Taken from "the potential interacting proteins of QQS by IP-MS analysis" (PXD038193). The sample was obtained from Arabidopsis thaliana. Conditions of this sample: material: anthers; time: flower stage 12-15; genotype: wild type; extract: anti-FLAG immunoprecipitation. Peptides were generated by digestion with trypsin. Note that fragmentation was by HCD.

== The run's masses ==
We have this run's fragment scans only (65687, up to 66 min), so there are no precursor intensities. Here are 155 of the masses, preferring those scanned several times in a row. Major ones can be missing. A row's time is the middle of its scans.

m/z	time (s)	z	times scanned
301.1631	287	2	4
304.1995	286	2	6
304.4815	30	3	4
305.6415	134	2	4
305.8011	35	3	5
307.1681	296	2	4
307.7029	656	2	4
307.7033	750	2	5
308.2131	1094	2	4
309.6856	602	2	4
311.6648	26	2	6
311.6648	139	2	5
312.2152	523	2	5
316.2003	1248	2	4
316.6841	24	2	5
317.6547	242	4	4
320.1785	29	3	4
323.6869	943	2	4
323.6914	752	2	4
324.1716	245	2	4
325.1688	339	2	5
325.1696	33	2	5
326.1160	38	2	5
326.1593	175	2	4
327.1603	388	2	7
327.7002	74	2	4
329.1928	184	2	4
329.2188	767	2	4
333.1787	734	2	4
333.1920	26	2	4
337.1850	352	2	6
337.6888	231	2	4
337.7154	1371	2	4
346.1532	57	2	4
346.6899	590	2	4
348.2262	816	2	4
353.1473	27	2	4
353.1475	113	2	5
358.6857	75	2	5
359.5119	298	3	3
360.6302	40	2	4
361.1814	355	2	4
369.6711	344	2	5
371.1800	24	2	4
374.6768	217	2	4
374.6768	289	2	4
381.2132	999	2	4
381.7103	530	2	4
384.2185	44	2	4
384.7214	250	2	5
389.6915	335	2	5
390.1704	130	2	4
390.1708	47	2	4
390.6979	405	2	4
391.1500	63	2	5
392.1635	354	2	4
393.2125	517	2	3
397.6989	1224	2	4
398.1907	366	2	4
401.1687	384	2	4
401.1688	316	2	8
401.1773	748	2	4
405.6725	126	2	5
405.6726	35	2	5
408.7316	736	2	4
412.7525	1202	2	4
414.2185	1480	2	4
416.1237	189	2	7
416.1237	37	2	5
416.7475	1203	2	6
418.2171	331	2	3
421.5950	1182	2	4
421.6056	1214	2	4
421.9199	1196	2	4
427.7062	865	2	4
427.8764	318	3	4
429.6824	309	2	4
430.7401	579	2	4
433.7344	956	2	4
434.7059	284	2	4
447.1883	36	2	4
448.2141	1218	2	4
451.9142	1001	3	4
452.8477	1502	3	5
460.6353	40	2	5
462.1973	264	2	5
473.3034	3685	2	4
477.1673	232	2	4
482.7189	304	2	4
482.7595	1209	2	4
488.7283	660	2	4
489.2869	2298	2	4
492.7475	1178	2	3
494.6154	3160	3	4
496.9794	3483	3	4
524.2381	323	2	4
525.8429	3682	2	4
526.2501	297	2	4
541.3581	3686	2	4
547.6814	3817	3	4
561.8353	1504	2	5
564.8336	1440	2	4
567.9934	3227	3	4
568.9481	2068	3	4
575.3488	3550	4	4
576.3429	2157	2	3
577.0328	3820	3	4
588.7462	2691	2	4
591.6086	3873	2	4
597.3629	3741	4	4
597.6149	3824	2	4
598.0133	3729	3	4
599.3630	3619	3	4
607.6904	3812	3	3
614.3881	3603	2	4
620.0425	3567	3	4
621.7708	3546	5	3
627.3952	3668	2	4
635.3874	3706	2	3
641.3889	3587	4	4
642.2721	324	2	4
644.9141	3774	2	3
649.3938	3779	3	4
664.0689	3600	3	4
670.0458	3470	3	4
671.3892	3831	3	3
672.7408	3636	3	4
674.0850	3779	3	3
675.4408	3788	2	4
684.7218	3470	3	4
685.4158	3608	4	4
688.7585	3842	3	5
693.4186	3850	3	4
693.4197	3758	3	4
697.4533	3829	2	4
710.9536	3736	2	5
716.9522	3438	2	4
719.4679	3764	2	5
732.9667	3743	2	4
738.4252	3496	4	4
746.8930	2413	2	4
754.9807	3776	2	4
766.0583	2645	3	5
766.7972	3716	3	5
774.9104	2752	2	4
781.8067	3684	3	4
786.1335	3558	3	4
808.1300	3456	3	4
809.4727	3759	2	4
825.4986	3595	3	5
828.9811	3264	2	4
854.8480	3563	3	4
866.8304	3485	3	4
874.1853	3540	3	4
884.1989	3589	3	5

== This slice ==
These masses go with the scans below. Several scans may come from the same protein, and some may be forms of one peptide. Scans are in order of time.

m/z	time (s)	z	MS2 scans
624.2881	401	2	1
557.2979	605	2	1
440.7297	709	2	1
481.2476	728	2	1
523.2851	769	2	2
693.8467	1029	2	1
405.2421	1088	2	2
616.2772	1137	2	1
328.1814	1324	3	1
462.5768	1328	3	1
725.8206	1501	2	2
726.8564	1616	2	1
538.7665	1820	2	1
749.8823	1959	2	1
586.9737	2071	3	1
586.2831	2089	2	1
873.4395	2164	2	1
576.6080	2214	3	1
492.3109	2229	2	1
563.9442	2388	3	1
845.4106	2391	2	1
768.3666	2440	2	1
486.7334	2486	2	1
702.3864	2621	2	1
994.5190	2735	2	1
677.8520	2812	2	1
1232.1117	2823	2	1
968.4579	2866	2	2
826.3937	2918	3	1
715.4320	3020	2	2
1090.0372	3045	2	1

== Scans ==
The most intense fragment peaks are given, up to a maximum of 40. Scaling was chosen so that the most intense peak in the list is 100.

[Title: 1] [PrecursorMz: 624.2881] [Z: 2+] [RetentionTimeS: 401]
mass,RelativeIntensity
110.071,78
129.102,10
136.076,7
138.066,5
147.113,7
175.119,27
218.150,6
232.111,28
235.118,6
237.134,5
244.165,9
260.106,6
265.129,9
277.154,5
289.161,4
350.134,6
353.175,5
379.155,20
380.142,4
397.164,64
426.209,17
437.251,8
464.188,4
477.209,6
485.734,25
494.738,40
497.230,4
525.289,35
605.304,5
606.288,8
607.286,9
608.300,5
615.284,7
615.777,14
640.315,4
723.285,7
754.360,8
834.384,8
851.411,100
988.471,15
Peak identities:
y7	851.411
imm(H)	110.071
b3	397.164
y8^2	494.738
y4	525.289
a2	232.111
y1	175.119
y8-H2O^2	485.734
b3-H2O	379.155
y7^2	426.209
y8	988.471
prec-NH3^2	615.777
y7-NH3	834.384
y6	754.360
b6	723.285
prec-H2O^2	615.284
b2	260.106
int HP	235.118
int VH	237.134
int HPND	464.188
y2	289.161
y5	640.315
Best candidate: C(cam)VHPNDHVNR
Certainty: 0.99

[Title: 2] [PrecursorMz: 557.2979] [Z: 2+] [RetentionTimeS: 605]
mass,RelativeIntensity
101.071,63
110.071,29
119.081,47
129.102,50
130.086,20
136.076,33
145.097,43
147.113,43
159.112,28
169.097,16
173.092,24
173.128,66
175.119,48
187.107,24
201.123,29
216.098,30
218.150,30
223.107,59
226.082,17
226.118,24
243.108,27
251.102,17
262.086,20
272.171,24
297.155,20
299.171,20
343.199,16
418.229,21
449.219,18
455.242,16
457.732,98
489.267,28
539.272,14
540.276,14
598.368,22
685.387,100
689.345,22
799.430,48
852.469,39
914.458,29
Peak identities:
y7	685.387
imm(Q)	101.071
y1-H2O	129.102
y8	799.430
y1	147.113
y2	218.150
y2-NH3	201.123
a2	159.112
y5	489.267
b2	187.107
y4	418.229
y1-NH3	130.086
b3-H2O	297.155
y9-H2O^2	455.242
y7^2	343.199
b2-H2O	169.097
Best candidate: VSQNPVAAEAK
Certainty: 0.99

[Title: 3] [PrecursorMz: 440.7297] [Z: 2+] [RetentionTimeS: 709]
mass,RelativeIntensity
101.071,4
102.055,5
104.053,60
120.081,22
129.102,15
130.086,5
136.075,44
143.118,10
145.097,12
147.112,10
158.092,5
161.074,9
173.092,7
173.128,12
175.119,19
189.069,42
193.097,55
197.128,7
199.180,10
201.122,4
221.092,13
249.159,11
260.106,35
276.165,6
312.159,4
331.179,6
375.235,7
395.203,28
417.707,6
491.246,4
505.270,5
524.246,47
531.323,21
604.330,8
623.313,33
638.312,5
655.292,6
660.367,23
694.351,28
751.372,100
Peak identities: nothing assigned
Best candidate: none found

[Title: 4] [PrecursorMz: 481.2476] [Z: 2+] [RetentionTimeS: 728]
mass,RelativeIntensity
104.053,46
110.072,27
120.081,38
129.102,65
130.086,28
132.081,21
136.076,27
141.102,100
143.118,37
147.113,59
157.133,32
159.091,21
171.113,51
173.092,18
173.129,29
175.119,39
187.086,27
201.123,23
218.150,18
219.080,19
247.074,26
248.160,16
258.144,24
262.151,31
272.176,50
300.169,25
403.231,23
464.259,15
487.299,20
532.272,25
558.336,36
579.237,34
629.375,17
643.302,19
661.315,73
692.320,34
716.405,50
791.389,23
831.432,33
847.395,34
Peak identities:
b2	171.113
y1	175.119
a2	143.118
y6	692.320
y5	579.237
y2	262.151
y7	791.389
Best candidate: VAVLSDDSR
Certainty: 0.90

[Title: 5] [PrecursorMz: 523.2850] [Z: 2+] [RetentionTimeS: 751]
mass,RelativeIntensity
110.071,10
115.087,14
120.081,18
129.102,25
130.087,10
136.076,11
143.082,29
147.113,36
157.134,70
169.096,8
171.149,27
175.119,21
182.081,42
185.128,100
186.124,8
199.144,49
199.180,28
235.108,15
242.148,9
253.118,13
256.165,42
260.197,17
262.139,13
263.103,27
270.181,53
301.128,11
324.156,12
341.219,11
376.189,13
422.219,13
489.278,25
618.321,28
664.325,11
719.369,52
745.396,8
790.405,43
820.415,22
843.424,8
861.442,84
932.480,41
Peak identities:
b2	185.128
y8	861.442
a2	157.134
y6	719.369
y7	790.405
b3	256.165
y9	932.480
int AA	143.082
y5	618.321
y4	489.278
y1	175.119
int AA-CO	115.087
y8-H2O^2	422.219
y8-H2O	843.424
Best candidate: IAAATEINSR
Certainty: 0.99

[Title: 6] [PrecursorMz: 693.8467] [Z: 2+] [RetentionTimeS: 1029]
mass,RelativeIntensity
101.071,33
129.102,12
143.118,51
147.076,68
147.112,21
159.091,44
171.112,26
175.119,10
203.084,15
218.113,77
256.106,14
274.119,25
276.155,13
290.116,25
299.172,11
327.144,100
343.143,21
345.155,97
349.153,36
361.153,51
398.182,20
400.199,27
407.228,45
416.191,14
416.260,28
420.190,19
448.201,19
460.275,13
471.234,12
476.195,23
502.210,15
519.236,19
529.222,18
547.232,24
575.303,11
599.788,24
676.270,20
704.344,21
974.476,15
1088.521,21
Peak identities:
a2	143.118
imm(Q)	101.071
b2	171.112
y11-H2O^2	599.788
y1	147.112
y10	1088.521
y6	704.344
y9	974.476
y2	276.155
y4	460.275
y1-H2O	129.102
y5	575.303
b3	299.172
Best candidate: AVQNGNVEDAIEK
Certainty: 0.99

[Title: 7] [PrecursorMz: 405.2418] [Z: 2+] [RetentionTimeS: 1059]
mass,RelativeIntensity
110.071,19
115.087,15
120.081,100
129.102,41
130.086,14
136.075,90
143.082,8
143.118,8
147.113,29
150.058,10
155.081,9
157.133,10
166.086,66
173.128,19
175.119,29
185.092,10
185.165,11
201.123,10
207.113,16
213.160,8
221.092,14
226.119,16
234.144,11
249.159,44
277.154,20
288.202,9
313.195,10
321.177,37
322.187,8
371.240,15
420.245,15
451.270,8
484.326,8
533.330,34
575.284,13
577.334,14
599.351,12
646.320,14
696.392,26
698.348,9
Peak identities:
imm(Y)	136.075
a2	249.159
y1-H2O	129.102
y3	321.177
y5	533.330
y1	147.113
y6	696.392
b2	277.154
y4	420.245
y1-NH3	130.086
y2	234.144
Best candidate: IYLVSSK
Certainty: 0.98

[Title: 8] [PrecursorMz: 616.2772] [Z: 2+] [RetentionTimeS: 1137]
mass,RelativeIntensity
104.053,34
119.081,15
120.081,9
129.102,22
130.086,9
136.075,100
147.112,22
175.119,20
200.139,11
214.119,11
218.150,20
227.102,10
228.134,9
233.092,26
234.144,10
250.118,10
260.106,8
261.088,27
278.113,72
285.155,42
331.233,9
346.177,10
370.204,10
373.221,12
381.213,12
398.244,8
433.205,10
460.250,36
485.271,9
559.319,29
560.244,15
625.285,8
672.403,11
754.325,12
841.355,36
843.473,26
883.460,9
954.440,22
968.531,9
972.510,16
Peak identities:
imm(Y)	136.075
b2	278.113
y7	841.355
b2-NH3	261.088
y1	147.112
y1-H2O	129.102
y8	954.440
y2	218.150
y3	381.213
y6	754.325
y2-H2O	200.139
a2	250.118
int NI	228.134
y1-NH3	130.086
y5	625.285
b2-H2O	260.106
Best candidate: YNISEEDYAK
Certainty: 0.99

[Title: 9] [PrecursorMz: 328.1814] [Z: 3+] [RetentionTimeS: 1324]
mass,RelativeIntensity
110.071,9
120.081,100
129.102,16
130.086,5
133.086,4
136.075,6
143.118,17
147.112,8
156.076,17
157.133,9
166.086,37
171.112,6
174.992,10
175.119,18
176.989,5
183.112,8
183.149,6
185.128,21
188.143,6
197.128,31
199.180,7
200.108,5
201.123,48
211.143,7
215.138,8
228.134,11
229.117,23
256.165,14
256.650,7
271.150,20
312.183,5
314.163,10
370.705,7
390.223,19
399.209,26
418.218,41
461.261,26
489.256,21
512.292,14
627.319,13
Peak identities:
y3	399.209
y1	175.119
y4	512.292
y5	627.319
y5^2	314.163
imm(H)	110.071
a2	215.138
y4^2	256.650
y6^2	370.705
y3^2	200.108
Best candidate: ELLDLSHR
Certainty: 0.99

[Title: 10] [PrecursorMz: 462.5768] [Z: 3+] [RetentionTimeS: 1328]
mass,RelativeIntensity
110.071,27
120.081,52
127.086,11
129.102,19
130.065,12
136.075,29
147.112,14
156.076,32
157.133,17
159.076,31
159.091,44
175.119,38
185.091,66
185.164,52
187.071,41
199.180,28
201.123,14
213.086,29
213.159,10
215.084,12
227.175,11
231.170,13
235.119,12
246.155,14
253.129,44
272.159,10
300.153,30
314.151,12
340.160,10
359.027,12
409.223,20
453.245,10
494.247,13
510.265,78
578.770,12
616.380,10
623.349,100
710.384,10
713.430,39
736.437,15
Peak identities:
a2	185.164
imm(W)	159.091
y1	175.119
imm(H)	110.071
y2	246.155
y9^2	494.247
y10-NH3^2	578.770
b2	213.159
Best candidate: LVWSTSTHVEAR
Certainty: 0.90

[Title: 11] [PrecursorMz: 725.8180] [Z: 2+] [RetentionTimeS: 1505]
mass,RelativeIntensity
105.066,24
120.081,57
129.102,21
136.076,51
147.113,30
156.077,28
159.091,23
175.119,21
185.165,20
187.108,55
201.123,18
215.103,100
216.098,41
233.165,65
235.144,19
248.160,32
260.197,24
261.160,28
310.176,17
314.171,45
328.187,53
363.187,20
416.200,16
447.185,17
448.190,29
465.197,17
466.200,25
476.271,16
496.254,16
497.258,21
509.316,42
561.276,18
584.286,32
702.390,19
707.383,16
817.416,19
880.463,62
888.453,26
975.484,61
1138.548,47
Peak identities:
imm(F)	120.081
b2	216.098
y5	584.286
y1	156.077
Best candidate: SQSSNDTFPTVMH
Certainty: 0.40

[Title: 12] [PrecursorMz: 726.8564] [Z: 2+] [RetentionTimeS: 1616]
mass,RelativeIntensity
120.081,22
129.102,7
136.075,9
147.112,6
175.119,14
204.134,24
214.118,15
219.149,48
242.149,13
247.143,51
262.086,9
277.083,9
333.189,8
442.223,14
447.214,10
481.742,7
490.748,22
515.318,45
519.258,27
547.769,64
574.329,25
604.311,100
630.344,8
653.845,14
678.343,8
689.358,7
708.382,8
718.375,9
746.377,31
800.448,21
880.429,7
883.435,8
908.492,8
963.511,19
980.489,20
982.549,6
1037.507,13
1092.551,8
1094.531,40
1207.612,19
Peak identities:
y5	515.318
y2	204.134
y8	800.448
y9	963.511
b2	214.118
imm(Y)	136.075
y6	630.344
y10	1092.551
y1-H2O	129.102
y1	147.112
Best candidate: VNM(ox)EYGLDPTIGK
Certainty: 0.99
Probable co-eluting peptide: FVIGGPHGDAGLTGR [z=2] - y1 175.119, b2 247.143, y3 333.189, y6 574.329, y7 689.358, b7 708.382, y8 746.377, b9 880.429, y9 883.435, y10 980.489, y11 1037.507, y12 1094.531, y13 1207.612

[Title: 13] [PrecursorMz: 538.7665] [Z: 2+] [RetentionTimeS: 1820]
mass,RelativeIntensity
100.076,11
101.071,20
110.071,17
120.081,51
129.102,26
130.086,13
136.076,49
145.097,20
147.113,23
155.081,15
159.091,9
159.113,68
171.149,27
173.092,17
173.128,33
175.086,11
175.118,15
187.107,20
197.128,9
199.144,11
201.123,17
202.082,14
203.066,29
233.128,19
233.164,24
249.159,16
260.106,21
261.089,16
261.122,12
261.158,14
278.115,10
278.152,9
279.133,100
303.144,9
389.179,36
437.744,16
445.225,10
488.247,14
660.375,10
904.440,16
Peak identities:
y1-H2O	129.102
y1	147.113
a2	145.097
b2	173.092
y7	904.440
b2-H2O	155.081
y1-NH3	130.086
y5	660.375
imm(W)	159.091
Best candidate: ATDEWDLVK
Certainty: 0.90

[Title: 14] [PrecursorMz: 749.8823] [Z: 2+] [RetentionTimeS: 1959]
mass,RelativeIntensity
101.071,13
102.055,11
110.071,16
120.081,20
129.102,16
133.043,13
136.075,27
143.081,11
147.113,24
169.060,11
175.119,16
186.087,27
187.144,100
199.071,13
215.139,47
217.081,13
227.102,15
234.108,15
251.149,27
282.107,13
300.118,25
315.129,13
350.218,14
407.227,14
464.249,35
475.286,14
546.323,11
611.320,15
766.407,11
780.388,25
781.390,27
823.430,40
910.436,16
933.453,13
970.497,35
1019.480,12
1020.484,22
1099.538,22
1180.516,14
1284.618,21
Peak identities:
a2	187.144
b2	215.139
y8	823.430
y9	970.497
int GQ	186.087
imm(Y)	136.075
y1	147.113
y10	1099.538
y12	1284.618
imm(F)	120.081
y1-H2O	129.102
y4	475.286
int GQE	315.129
imm(Q)	101.071
imm(E)	102.055
y5	546.323
y7	766.407
Best candidate: TLGQEFGGYATQVK
Certainty: 0.99

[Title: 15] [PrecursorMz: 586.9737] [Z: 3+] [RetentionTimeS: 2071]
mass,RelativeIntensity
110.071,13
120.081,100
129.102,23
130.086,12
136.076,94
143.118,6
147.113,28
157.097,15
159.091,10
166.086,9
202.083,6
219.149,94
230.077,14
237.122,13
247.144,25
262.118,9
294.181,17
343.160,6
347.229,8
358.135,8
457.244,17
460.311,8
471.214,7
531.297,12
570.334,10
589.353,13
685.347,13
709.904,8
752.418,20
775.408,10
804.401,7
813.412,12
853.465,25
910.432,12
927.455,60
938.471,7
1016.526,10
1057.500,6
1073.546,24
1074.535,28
Peak identities:
imm(F)	120.081
y1	147.113
y1-H2O	129.102
imm(H)	110.071
y5	589.353
y1-NH3	130.086
y4	460.311
int GSG	202.083
Best candidate: SGFEHVNVGSGVEVTIK
Certainty: 0.60

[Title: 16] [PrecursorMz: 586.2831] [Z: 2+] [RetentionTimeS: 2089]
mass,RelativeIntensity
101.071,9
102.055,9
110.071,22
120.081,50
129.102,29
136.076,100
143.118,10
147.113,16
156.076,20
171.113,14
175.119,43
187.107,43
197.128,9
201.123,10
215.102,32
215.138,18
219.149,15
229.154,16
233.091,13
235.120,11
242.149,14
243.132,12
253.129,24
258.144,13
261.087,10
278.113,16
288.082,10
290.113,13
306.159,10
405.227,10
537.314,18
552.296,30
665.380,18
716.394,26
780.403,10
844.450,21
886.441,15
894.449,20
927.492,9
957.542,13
Peak identities:
imm(Y)	136.076
imm(F)	120.081
y1	175.119
y4	552.296
y7	894.449
y5	665.380
b2	278.113
b2-NH3	261.087
y6	780.403
y3	405.227
y2	306.159
Best candidate: YNNDIFVMR
Certainty: 0.99

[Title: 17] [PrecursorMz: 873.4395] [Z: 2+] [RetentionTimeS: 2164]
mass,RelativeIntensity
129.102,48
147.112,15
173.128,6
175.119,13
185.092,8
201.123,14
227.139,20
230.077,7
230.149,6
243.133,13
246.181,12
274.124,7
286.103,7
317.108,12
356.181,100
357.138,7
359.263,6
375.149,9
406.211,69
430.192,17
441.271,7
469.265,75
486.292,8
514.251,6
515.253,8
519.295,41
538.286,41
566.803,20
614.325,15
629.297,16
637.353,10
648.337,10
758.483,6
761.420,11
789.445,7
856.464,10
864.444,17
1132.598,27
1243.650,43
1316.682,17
Peak identities:
y1-H2O	129.102
y10	1132.598
y10^2	566.803
b4	430.192
y12	1316.682
y1	147.112
b2	201.123
a2	173.128
Best candidate: LSNDPSPGYNIEQLAK
Certainty: 0.80

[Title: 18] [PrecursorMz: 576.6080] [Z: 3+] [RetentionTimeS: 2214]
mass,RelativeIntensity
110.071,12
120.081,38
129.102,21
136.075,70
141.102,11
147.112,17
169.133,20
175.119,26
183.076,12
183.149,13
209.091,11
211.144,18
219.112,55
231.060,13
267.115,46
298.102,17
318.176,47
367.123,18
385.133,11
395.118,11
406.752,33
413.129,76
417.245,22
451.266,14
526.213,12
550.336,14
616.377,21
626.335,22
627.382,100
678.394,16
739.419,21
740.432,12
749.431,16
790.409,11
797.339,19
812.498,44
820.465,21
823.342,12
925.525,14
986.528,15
Peak identities:
imm(Y)	136.075
a2	267.115
y1	175.119
y5	626.335
y6	739.419
y7-H2O	820.465
y8	925.525
imm(H)	110.071
Best candidate: YMEDYTSVITNHVR
Certainty: 0.90

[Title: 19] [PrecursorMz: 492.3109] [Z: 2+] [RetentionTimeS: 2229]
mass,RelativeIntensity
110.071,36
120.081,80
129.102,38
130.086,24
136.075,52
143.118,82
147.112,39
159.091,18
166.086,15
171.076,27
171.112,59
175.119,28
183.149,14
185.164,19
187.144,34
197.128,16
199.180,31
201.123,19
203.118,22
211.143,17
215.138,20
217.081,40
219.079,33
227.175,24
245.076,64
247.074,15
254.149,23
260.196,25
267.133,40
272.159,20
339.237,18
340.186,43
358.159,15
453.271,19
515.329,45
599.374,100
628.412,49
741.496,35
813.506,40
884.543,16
Peak identities:
y5	599.374
a2	143.118
b2	171.112
int PLE	340.186
y7	813.506
y1	147.112
y1-H2O	129.102
y2	260.196
y1-NH3	130.086
b3-H2O	254.149
b3	272.159
int LPLE	453.271
y8	884.543
Best candidate: VATLPLEIK
Certainty: 0.99

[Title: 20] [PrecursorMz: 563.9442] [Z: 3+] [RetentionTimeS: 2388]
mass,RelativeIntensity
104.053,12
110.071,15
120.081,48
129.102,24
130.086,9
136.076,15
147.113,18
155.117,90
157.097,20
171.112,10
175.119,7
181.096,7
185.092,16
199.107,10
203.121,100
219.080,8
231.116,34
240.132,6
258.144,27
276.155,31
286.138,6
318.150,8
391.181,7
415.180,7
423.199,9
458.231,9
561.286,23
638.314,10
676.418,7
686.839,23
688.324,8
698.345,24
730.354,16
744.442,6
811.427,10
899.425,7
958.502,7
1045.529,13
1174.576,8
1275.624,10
Peak identities:
a2	203.121
imm(F)	120.081
b2	231.116
y2	276.155
y2-H2O	258.144
y1-H2O	129.102
y6	698.345
y12^2	686.839
y5	561.286
int SP-CO	157.097
y1	147.113
y13^2	730.354
int SP	185.092
imm(H)	110.071
y9	1045.529
imm(M)	104.053
int GL	171.112
y7	811.427
int PT	199.107
y11	1275.624
y11^2	638.314
y1-NH3	130.086
y12^3	458.231
int HGLD	423.199
b3	318.150
y10	1174.576
int MS	219.080
int SPTE	415.180
y8	958.502
y3	391.181
int PT-H2O	181.096
int SPT	286.138
Best candidate: VMSPTESFIHGLDEK
Certainty: 0.99

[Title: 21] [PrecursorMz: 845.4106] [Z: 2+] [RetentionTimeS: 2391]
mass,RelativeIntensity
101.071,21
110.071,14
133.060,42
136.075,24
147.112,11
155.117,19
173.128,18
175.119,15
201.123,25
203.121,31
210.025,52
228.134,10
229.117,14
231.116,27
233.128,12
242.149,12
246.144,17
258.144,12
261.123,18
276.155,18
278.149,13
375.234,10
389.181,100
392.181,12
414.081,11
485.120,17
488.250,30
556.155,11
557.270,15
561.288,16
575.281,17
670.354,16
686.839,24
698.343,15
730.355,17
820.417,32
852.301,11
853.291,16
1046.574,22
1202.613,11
The same neutral mass as scan 20, in a different charge state and at about the same time. Shared peaks include scan 20's b2, y1, y2, y5, y6, y12^2 and y13^2.
Peak identities:
a2	203.121
b2	231.116
y12^2	686.839
y2	276.155
y13^2	730.355
y5	561.288
y6	698.343
imm(H)	110.071
y2-H2O	258.144
y1	147.112
Best candidate: VMSPTESFIHGLDEK
Certainty: 0.90

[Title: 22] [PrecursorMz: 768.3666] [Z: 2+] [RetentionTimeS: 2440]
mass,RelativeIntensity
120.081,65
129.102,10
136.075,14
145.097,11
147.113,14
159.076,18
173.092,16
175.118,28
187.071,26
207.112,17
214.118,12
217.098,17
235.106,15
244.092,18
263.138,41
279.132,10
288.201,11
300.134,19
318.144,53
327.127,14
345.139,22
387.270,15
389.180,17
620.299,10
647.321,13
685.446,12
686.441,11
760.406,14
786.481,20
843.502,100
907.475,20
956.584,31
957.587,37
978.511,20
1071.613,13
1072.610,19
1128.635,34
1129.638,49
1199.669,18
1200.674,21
Peak identities:
imm(F)	120.081
b2	187.071
y8	978.511
y7	907.475
a2	159.076
y6	760.406
y1	147.113
y5	647.321
y1-H2O	129.102
Best candidate: GEENQAFLEELEK
Certainty: 0.99
Probable co-eluting peptide: FSTAGDIGTANIVLR [z=2] - y1 175.118, b2 235.106, y2 288.201, y3 387.270, y7 786.481, y8 843.502, y9 956.584, y10 1071.613, y11 1128.635, y12 1199.669

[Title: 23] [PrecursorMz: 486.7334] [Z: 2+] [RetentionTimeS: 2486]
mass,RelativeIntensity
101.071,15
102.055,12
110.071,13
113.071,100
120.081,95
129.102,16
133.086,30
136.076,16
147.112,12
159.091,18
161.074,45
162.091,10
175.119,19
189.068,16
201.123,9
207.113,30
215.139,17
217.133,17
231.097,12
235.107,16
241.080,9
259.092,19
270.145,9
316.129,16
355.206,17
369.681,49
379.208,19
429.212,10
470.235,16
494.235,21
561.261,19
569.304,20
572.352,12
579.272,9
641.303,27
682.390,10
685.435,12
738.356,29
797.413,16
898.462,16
Peak identities:
imm(F)	120.081
y6^2	369.681
a2	207.113
y6	738.356
y5	641.303
y4	494.235
y3	379.208
y1	175.119
b2	235.107
Best candidate: FSPFDGFR
Certainty: 0.99

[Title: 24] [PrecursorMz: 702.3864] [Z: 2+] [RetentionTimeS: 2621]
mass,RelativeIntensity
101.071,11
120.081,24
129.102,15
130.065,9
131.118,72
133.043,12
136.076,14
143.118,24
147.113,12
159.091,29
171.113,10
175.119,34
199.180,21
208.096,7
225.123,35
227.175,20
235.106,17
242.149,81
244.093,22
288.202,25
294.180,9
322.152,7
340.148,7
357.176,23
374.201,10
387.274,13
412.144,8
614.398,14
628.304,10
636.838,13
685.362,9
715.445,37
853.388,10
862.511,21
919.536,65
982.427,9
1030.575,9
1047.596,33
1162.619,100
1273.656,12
Peak identities:
y10	1162.619
b2	242.149
y8	919.536
y6	715.445
b2-NH3	225.123
y1	175.119
y9	1047.596
y2	288.202
imm(F)	120.081
b3	357.176
int QD	244.093
y7	862.511
y5	614.398
y3	387.274
y11-H2O^2	636.838
y11-NH3	1273.656
imm(Q)	101.071
y9-NH3	1030.575
b3-NH3	340.148
Best candidate: LQDQGFTNLVLR
Certainty: 0.99

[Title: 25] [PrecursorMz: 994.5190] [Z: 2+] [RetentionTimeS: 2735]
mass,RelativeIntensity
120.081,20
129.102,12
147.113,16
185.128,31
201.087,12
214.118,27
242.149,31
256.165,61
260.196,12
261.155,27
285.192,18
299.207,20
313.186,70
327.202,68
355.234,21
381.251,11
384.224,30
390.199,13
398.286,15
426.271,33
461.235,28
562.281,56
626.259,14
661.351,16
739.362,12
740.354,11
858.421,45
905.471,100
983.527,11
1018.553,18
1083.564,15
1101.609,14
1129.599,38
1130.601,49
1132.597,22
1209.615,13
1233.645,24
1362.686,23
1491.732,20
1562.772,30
Peak identities:
y8	905.471
int AAAV	313.186
b4	327.202
b3	256.165
y5	562.281
y16-NH3^2	858.421
b5	426.271
int AAV	242.149
b2	185.128
y14	1562.772
y4	461.235
int AAA	214.118
y2	261.155
y11	1233.645
y12	1362.686
y10	1132.597
a4	299.207
y13	1491.732
imm(F)	120.081
y9	1018.553
y6	661.351
y1	147.113
b11	1083.564
y3	390.199
int AE	201.087
y1-H2O	129.102
Best candidate: IAAAVAEETNLPFVTAENK
Certainty: 0.99

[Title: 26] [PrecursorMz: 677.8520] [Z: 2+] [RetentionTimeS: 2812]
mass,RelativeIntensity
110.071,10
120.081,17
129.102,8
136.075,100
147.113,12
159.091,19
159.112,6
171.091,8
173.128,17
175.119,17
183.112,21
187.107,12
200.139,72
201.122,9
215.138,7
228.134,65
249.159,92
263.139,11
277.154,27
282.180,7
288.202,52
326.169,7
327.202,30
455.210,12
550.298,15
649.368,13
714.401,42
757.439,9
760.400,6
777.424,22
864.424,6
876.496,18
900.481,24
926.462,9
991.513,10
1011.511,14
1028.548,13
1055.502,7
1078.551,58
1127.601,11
Peak identities:
imm(Y)	136.075
a2	249.159
int VQ-CO	200.139
int VQ	228.134
y9	1078.551
y2	288.202
int VQV	327.202
b2	277.154
y6	777.424
int LS-H2O	183.112
y7	876.496
imm(F)	120.081
int LS-CO	173.128
y1	175.119
y4	550.298
y5	649.368
y8	991.513
int LS	201.122
y6-NH3	760.400
Best candidate: YLSDVQVFDLR
Certainty: 0.99

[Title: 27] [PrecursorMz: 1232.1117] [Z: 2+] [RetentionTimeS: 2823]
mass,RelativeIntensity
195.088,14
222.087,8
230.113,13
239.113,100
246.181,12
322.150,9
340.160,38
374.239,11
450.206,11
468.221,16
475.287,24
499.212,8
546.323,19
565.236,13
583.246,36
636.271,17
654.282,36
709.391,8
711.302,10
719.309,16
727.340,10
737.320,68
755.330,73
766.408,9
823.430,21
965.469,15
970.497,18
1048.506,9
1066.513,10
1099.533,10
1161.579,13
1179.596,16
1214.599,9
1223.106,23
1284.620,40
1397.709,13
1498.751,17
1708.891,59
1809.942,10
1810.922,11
Compared with scan 14, this peptide measures about 964.46 Da heavier. Recurring here: that scan's y4, y5, y7, y8, y9, y10 and y12. Shifted by that mass: that scan's b2 to 1179.596 (b11 here).
Peak identities:
b2	239.113
b7	755.330
b7-H2O	737.320
y16	1708.891
y12	1284.620
b3	340.160
b6	654.282
b5	583.246
y4	475.287
prec-H2O^2	1223.106
y8	823.430
y5	546.323
y9	970.497
b6-H2O	636.271
y14	1498.751
b4	468.221
b11	1179.596
b9	965.469
b5-H2O	565.236
y13	1397.709
b11-H2O	1161.579
int TQ	230.113
y2	246.181
b4-H2O	450.206
y3	374.239
y10	1099.533
y17	1809.942
a7	727.340
b10	1066.513
b3-H2O	322.150
y7	766.408
b10-H2O	1048.506
y6	709.391
Best candidate: THTQDATPLTLGQEFGGYATQVK
Certainty: 0.99

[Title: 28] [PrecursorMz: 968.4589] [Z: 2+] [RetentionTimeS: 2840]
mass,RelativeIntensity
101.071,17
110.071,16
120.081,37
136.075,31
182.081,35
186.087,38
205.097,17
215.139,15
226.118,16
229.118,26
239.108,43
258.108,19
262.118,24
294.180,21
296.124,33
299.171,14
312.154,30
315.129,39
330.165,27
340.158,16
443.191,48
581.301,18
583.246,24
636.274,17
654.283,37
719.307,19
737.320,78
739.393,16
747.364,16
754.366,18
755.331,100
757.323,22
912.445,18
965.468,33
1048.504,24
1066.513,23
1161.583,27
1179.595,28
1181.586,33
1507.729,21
Relative to scan 27, this peptide measures about 527.31 Da lighter. Shared peaks include that scan's b3, b5, b6, b7, b9, b10 and b11. Moved by the same mass: scan 27's y6 to 182.081 (y1 here), y8 to 296.124 (y3 here), y9 to 443.191 (y4 here), y16 to 1181.586 (y11 here).
Peak identities:
b7	755.331
b7-H2O	737.320
y4	443.191
int QDA	315.129
int GQ	186.087
imm(F)	120.081
b6	654.283
y1	182.081
y3	296.124
y11	1181.586
b9	965.468
imm(Y)	136.075
b11	1179.595
b11-H2O	1161.583
int FGG	262.118
b10-H2O	1048.504
b5	583.246
b10	1066.513
int QE	258.108
b11-H2O^2	581.301
b6-H2O	636.274
int FG	205.097
imm(Q)	101.071
b14^2	747.364
imm(H)	110.071
b3	340.158
int LT	215.139
int LGQ	299.171
Best candidate: THTQDATPLTLGQEFGGY
Certainty: 0.99

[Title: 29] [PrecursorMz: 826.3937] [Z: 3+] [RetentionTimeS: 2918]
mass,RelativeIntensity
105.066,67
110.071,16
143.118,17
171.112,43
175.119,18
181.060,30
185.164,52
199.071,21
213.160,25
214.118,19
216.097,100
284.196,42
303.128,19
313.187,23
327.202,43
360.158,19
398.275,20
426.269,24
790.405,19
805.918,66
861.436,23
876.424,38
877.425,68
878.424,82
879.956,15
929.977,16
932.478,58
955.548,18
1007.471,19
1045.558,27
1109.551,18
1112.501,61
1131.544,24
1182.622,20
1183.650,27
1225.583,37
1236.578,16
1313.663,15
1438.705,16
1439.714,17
Relative to scan 5, the neutral mass is about 1431.60 Da heavier. Shared peaks include scan 5's y1, y7, y8 and y9.
Peak identities:
b2	216.097
y15^2	805.918
y9	932.478
y10	1045.558
y21^2	1131.544
y8	861.436
b2-NH3	199.071
y11	1182.622
y7	790.405
b3	303.128
int AAA	214.118
y1	175.119
y17^2	929.977
imm(H)	110.071
y12	1313.663
Best candidate: SQSSNDTFPTVMHIAAATEINSR
Certainty: 0.99
Probable co-eluting peptide: VIGGVLGFEC(cam)TELTR [z=2] - b2 213.160, b4 327.202, b5 426.269, y9 1112.501, y10 1225.583, y13 1438.705

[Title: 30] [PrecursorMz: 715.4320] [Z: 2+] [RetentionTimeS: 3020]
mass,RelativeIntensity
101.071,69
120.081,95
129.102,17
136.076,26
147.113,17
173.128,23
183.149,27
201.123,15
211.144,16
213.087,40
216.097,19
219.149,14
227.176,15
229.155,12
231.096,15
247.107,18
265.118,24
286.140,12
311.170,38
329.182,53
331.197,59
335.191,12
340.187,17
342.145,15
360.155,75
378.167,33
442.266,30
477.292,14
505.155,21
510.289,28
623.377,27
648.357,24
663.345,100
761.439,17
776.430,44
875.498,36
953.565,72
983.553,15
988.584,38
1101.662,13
Peak identities:
y6	663.345
imm(F)	120.081
imm(Q)	101.071
b3	329.182
y7	776.430
b3-H2O	311.170
y9	988.584
y8	875.498
b4	442.266
int LP-CO	183.149
a2	173.128
int SQ	216.097
y1	147.113
y1-H2O	129.102
int LP	211.144
int IL	227.176
b2	201.123
y10	1101.662
Best candidate: LSQILVLPSFQGK
Certainty: 0.90

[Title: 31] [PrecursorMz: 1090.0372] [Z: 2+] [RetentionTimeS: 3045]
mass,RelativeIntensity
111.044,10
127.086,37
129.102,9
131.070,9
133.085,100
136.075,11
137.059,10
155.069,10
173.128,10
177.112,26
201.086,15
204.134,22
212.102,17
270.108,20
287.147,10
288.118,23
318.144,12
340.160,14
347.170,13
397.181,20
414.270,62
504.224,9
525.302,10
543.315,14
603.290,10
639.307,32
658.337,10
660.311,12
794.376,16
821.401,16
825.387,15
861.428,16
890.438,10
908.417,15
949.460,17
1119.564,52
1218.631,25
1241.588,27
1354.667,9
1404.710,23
Peak identities:
y4	414.270
y10	1119.564
y11	1218.631
b3	288.118
y12	1404.710
y2	204.134
b3-H2O	270.108
int GPG	212.102
y8	949.460
y15^2	861.428
y7	821.401
b2	201.086
y5	543.315
int PGY	318.144
int PGYWVG	660.311
imm(Y)	136.075
y6	658.337
y5-H2O	525.302
int PGYWV	603.290
y1-H2O	129.102
int PGYW	504.224
Best candidate: AESLGPGYWVGIQYDEPLGK
Certainty: 0.99

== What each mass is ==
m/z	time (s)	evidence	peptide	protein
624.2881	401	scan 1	C(cam)VHPNDHVNR	FUM1
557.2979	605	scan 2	VSQNPVAAEAK	TFCB
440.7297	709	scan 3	unknown	-
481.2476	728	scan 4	VAVLSDDSR	TFCB
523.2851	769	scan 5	IAAATEINSR	FUM1
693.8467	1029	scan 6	AVQNGNVEDAIEK	GID8
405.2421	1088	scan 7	IYLVSSK	HAG2
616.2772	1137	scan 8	YNISEEDYAK	TFCB
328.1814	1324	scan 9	ELLDLSHR	GID8
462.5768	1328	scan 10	LVWSTSTHVEAR	At5g04420 (Q9LZ83)
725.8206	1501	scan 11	SQSSNDTFPTVMH (only a guess)	FUM1 (or a close relative), if the peptide is right
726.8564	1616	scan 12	VNM(ox)EYGLDPTIGK	FUM1
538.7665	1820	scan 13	ATDEWDLVK	DGS1
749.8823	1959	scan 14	TLGQEFGGYATQVK	FUM1
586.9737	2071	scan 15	SGFEHVNVGSGVEVTIK (uncertain)	GER2, if the peptide is right
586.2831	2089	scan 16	YNNDIFVMR	At5g04420 (Q9LZ83)
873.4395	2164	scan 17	LSNDPSPGYNIEQLAK (uncertain)	-
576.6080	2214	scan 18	YMEDYTSVITNHVR	HAG2
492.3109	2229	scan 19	VATLPLEIK	ACLA-1 (or a close relative)
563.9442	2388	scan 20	VMSPTESFIHGLDEK	ACLA-1
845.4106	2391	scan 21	VMSPTESFIHGLDEK	ACLA-1
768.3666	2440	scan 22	GEENQAFLEELEK	GID8
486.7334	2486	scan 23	FSPFDGFR	TFCB
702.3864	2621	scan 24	LQDQGFTNLVLR	GER2
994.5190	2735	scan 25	IAAAVAEETNLPFVTAENK	FUM1 (or a close relative)
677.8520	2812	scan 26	YLSDVQVFDLR	At5g04420 (Q9LZ83)
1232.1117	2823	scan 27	THTQDATPLTLGQEFGGYATQVK	FUM1
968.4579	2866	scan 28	THTQDATPLTLGQEFGGY	FUM1 (or a close relative)
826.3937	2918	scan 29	SQSSNDTFPTVMHIAAATEINSR	FUM1
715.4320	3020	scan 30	LSQILVLPSFQGK	HAG2
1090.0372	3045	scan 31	AESLGPGYWVGIQYDEPLGK	TFCB

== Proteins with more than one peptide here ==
- Scans 1, 5, 12, 14, 25, 27, 28 and 29: 8 peptides of Fumarate hydratase 1, mitochondrial (FUM1, P93033). These scans cover residues 88-100, 155-187, 215-237 and 274-292 of its 492 residues. 2 of the peptides could also come from a close relative. Scan 11 may belong here too.
- Scans 2, 4, 8, 23 and 31: 5 peptides of Tubulin-folding cofactor B (TFCB, Q67Z52). These scans cover residues 68-76, 81-88, 114-123, 136-146 and 182-201 of its 243 residues.
- Scans 6, 9 and 22: 3 peptides of Protein GID8 homolog (GID8, Q84WK5). These scans cover residues 88-100, 148-160 and 177-184 of its 243 residues.
- Scans 7, 18 and 30: 3 peptides of Histone acetyltransferase type B catalytic subunit (HAG2, Q9FJT8). These scans cover residues 38-44, 246-258 and 371-384 of its 467 residues.
- Scans 10, 16 and 26: 3 peptides of At5g04420 (T32M21_20, Q9LZ83). These scans cover residues 58-68, 290-301 and 332-340 of its 514 residues.
- Scans 19, 20 and 21: 2 peptides of ATP-citrate synthase alpha chain protein 1 (ACLA-1, Q9SGY2). These scans cover residues 167-175 and 242-256 of its 423 residues. 1 of the peptides could also come from a close relative.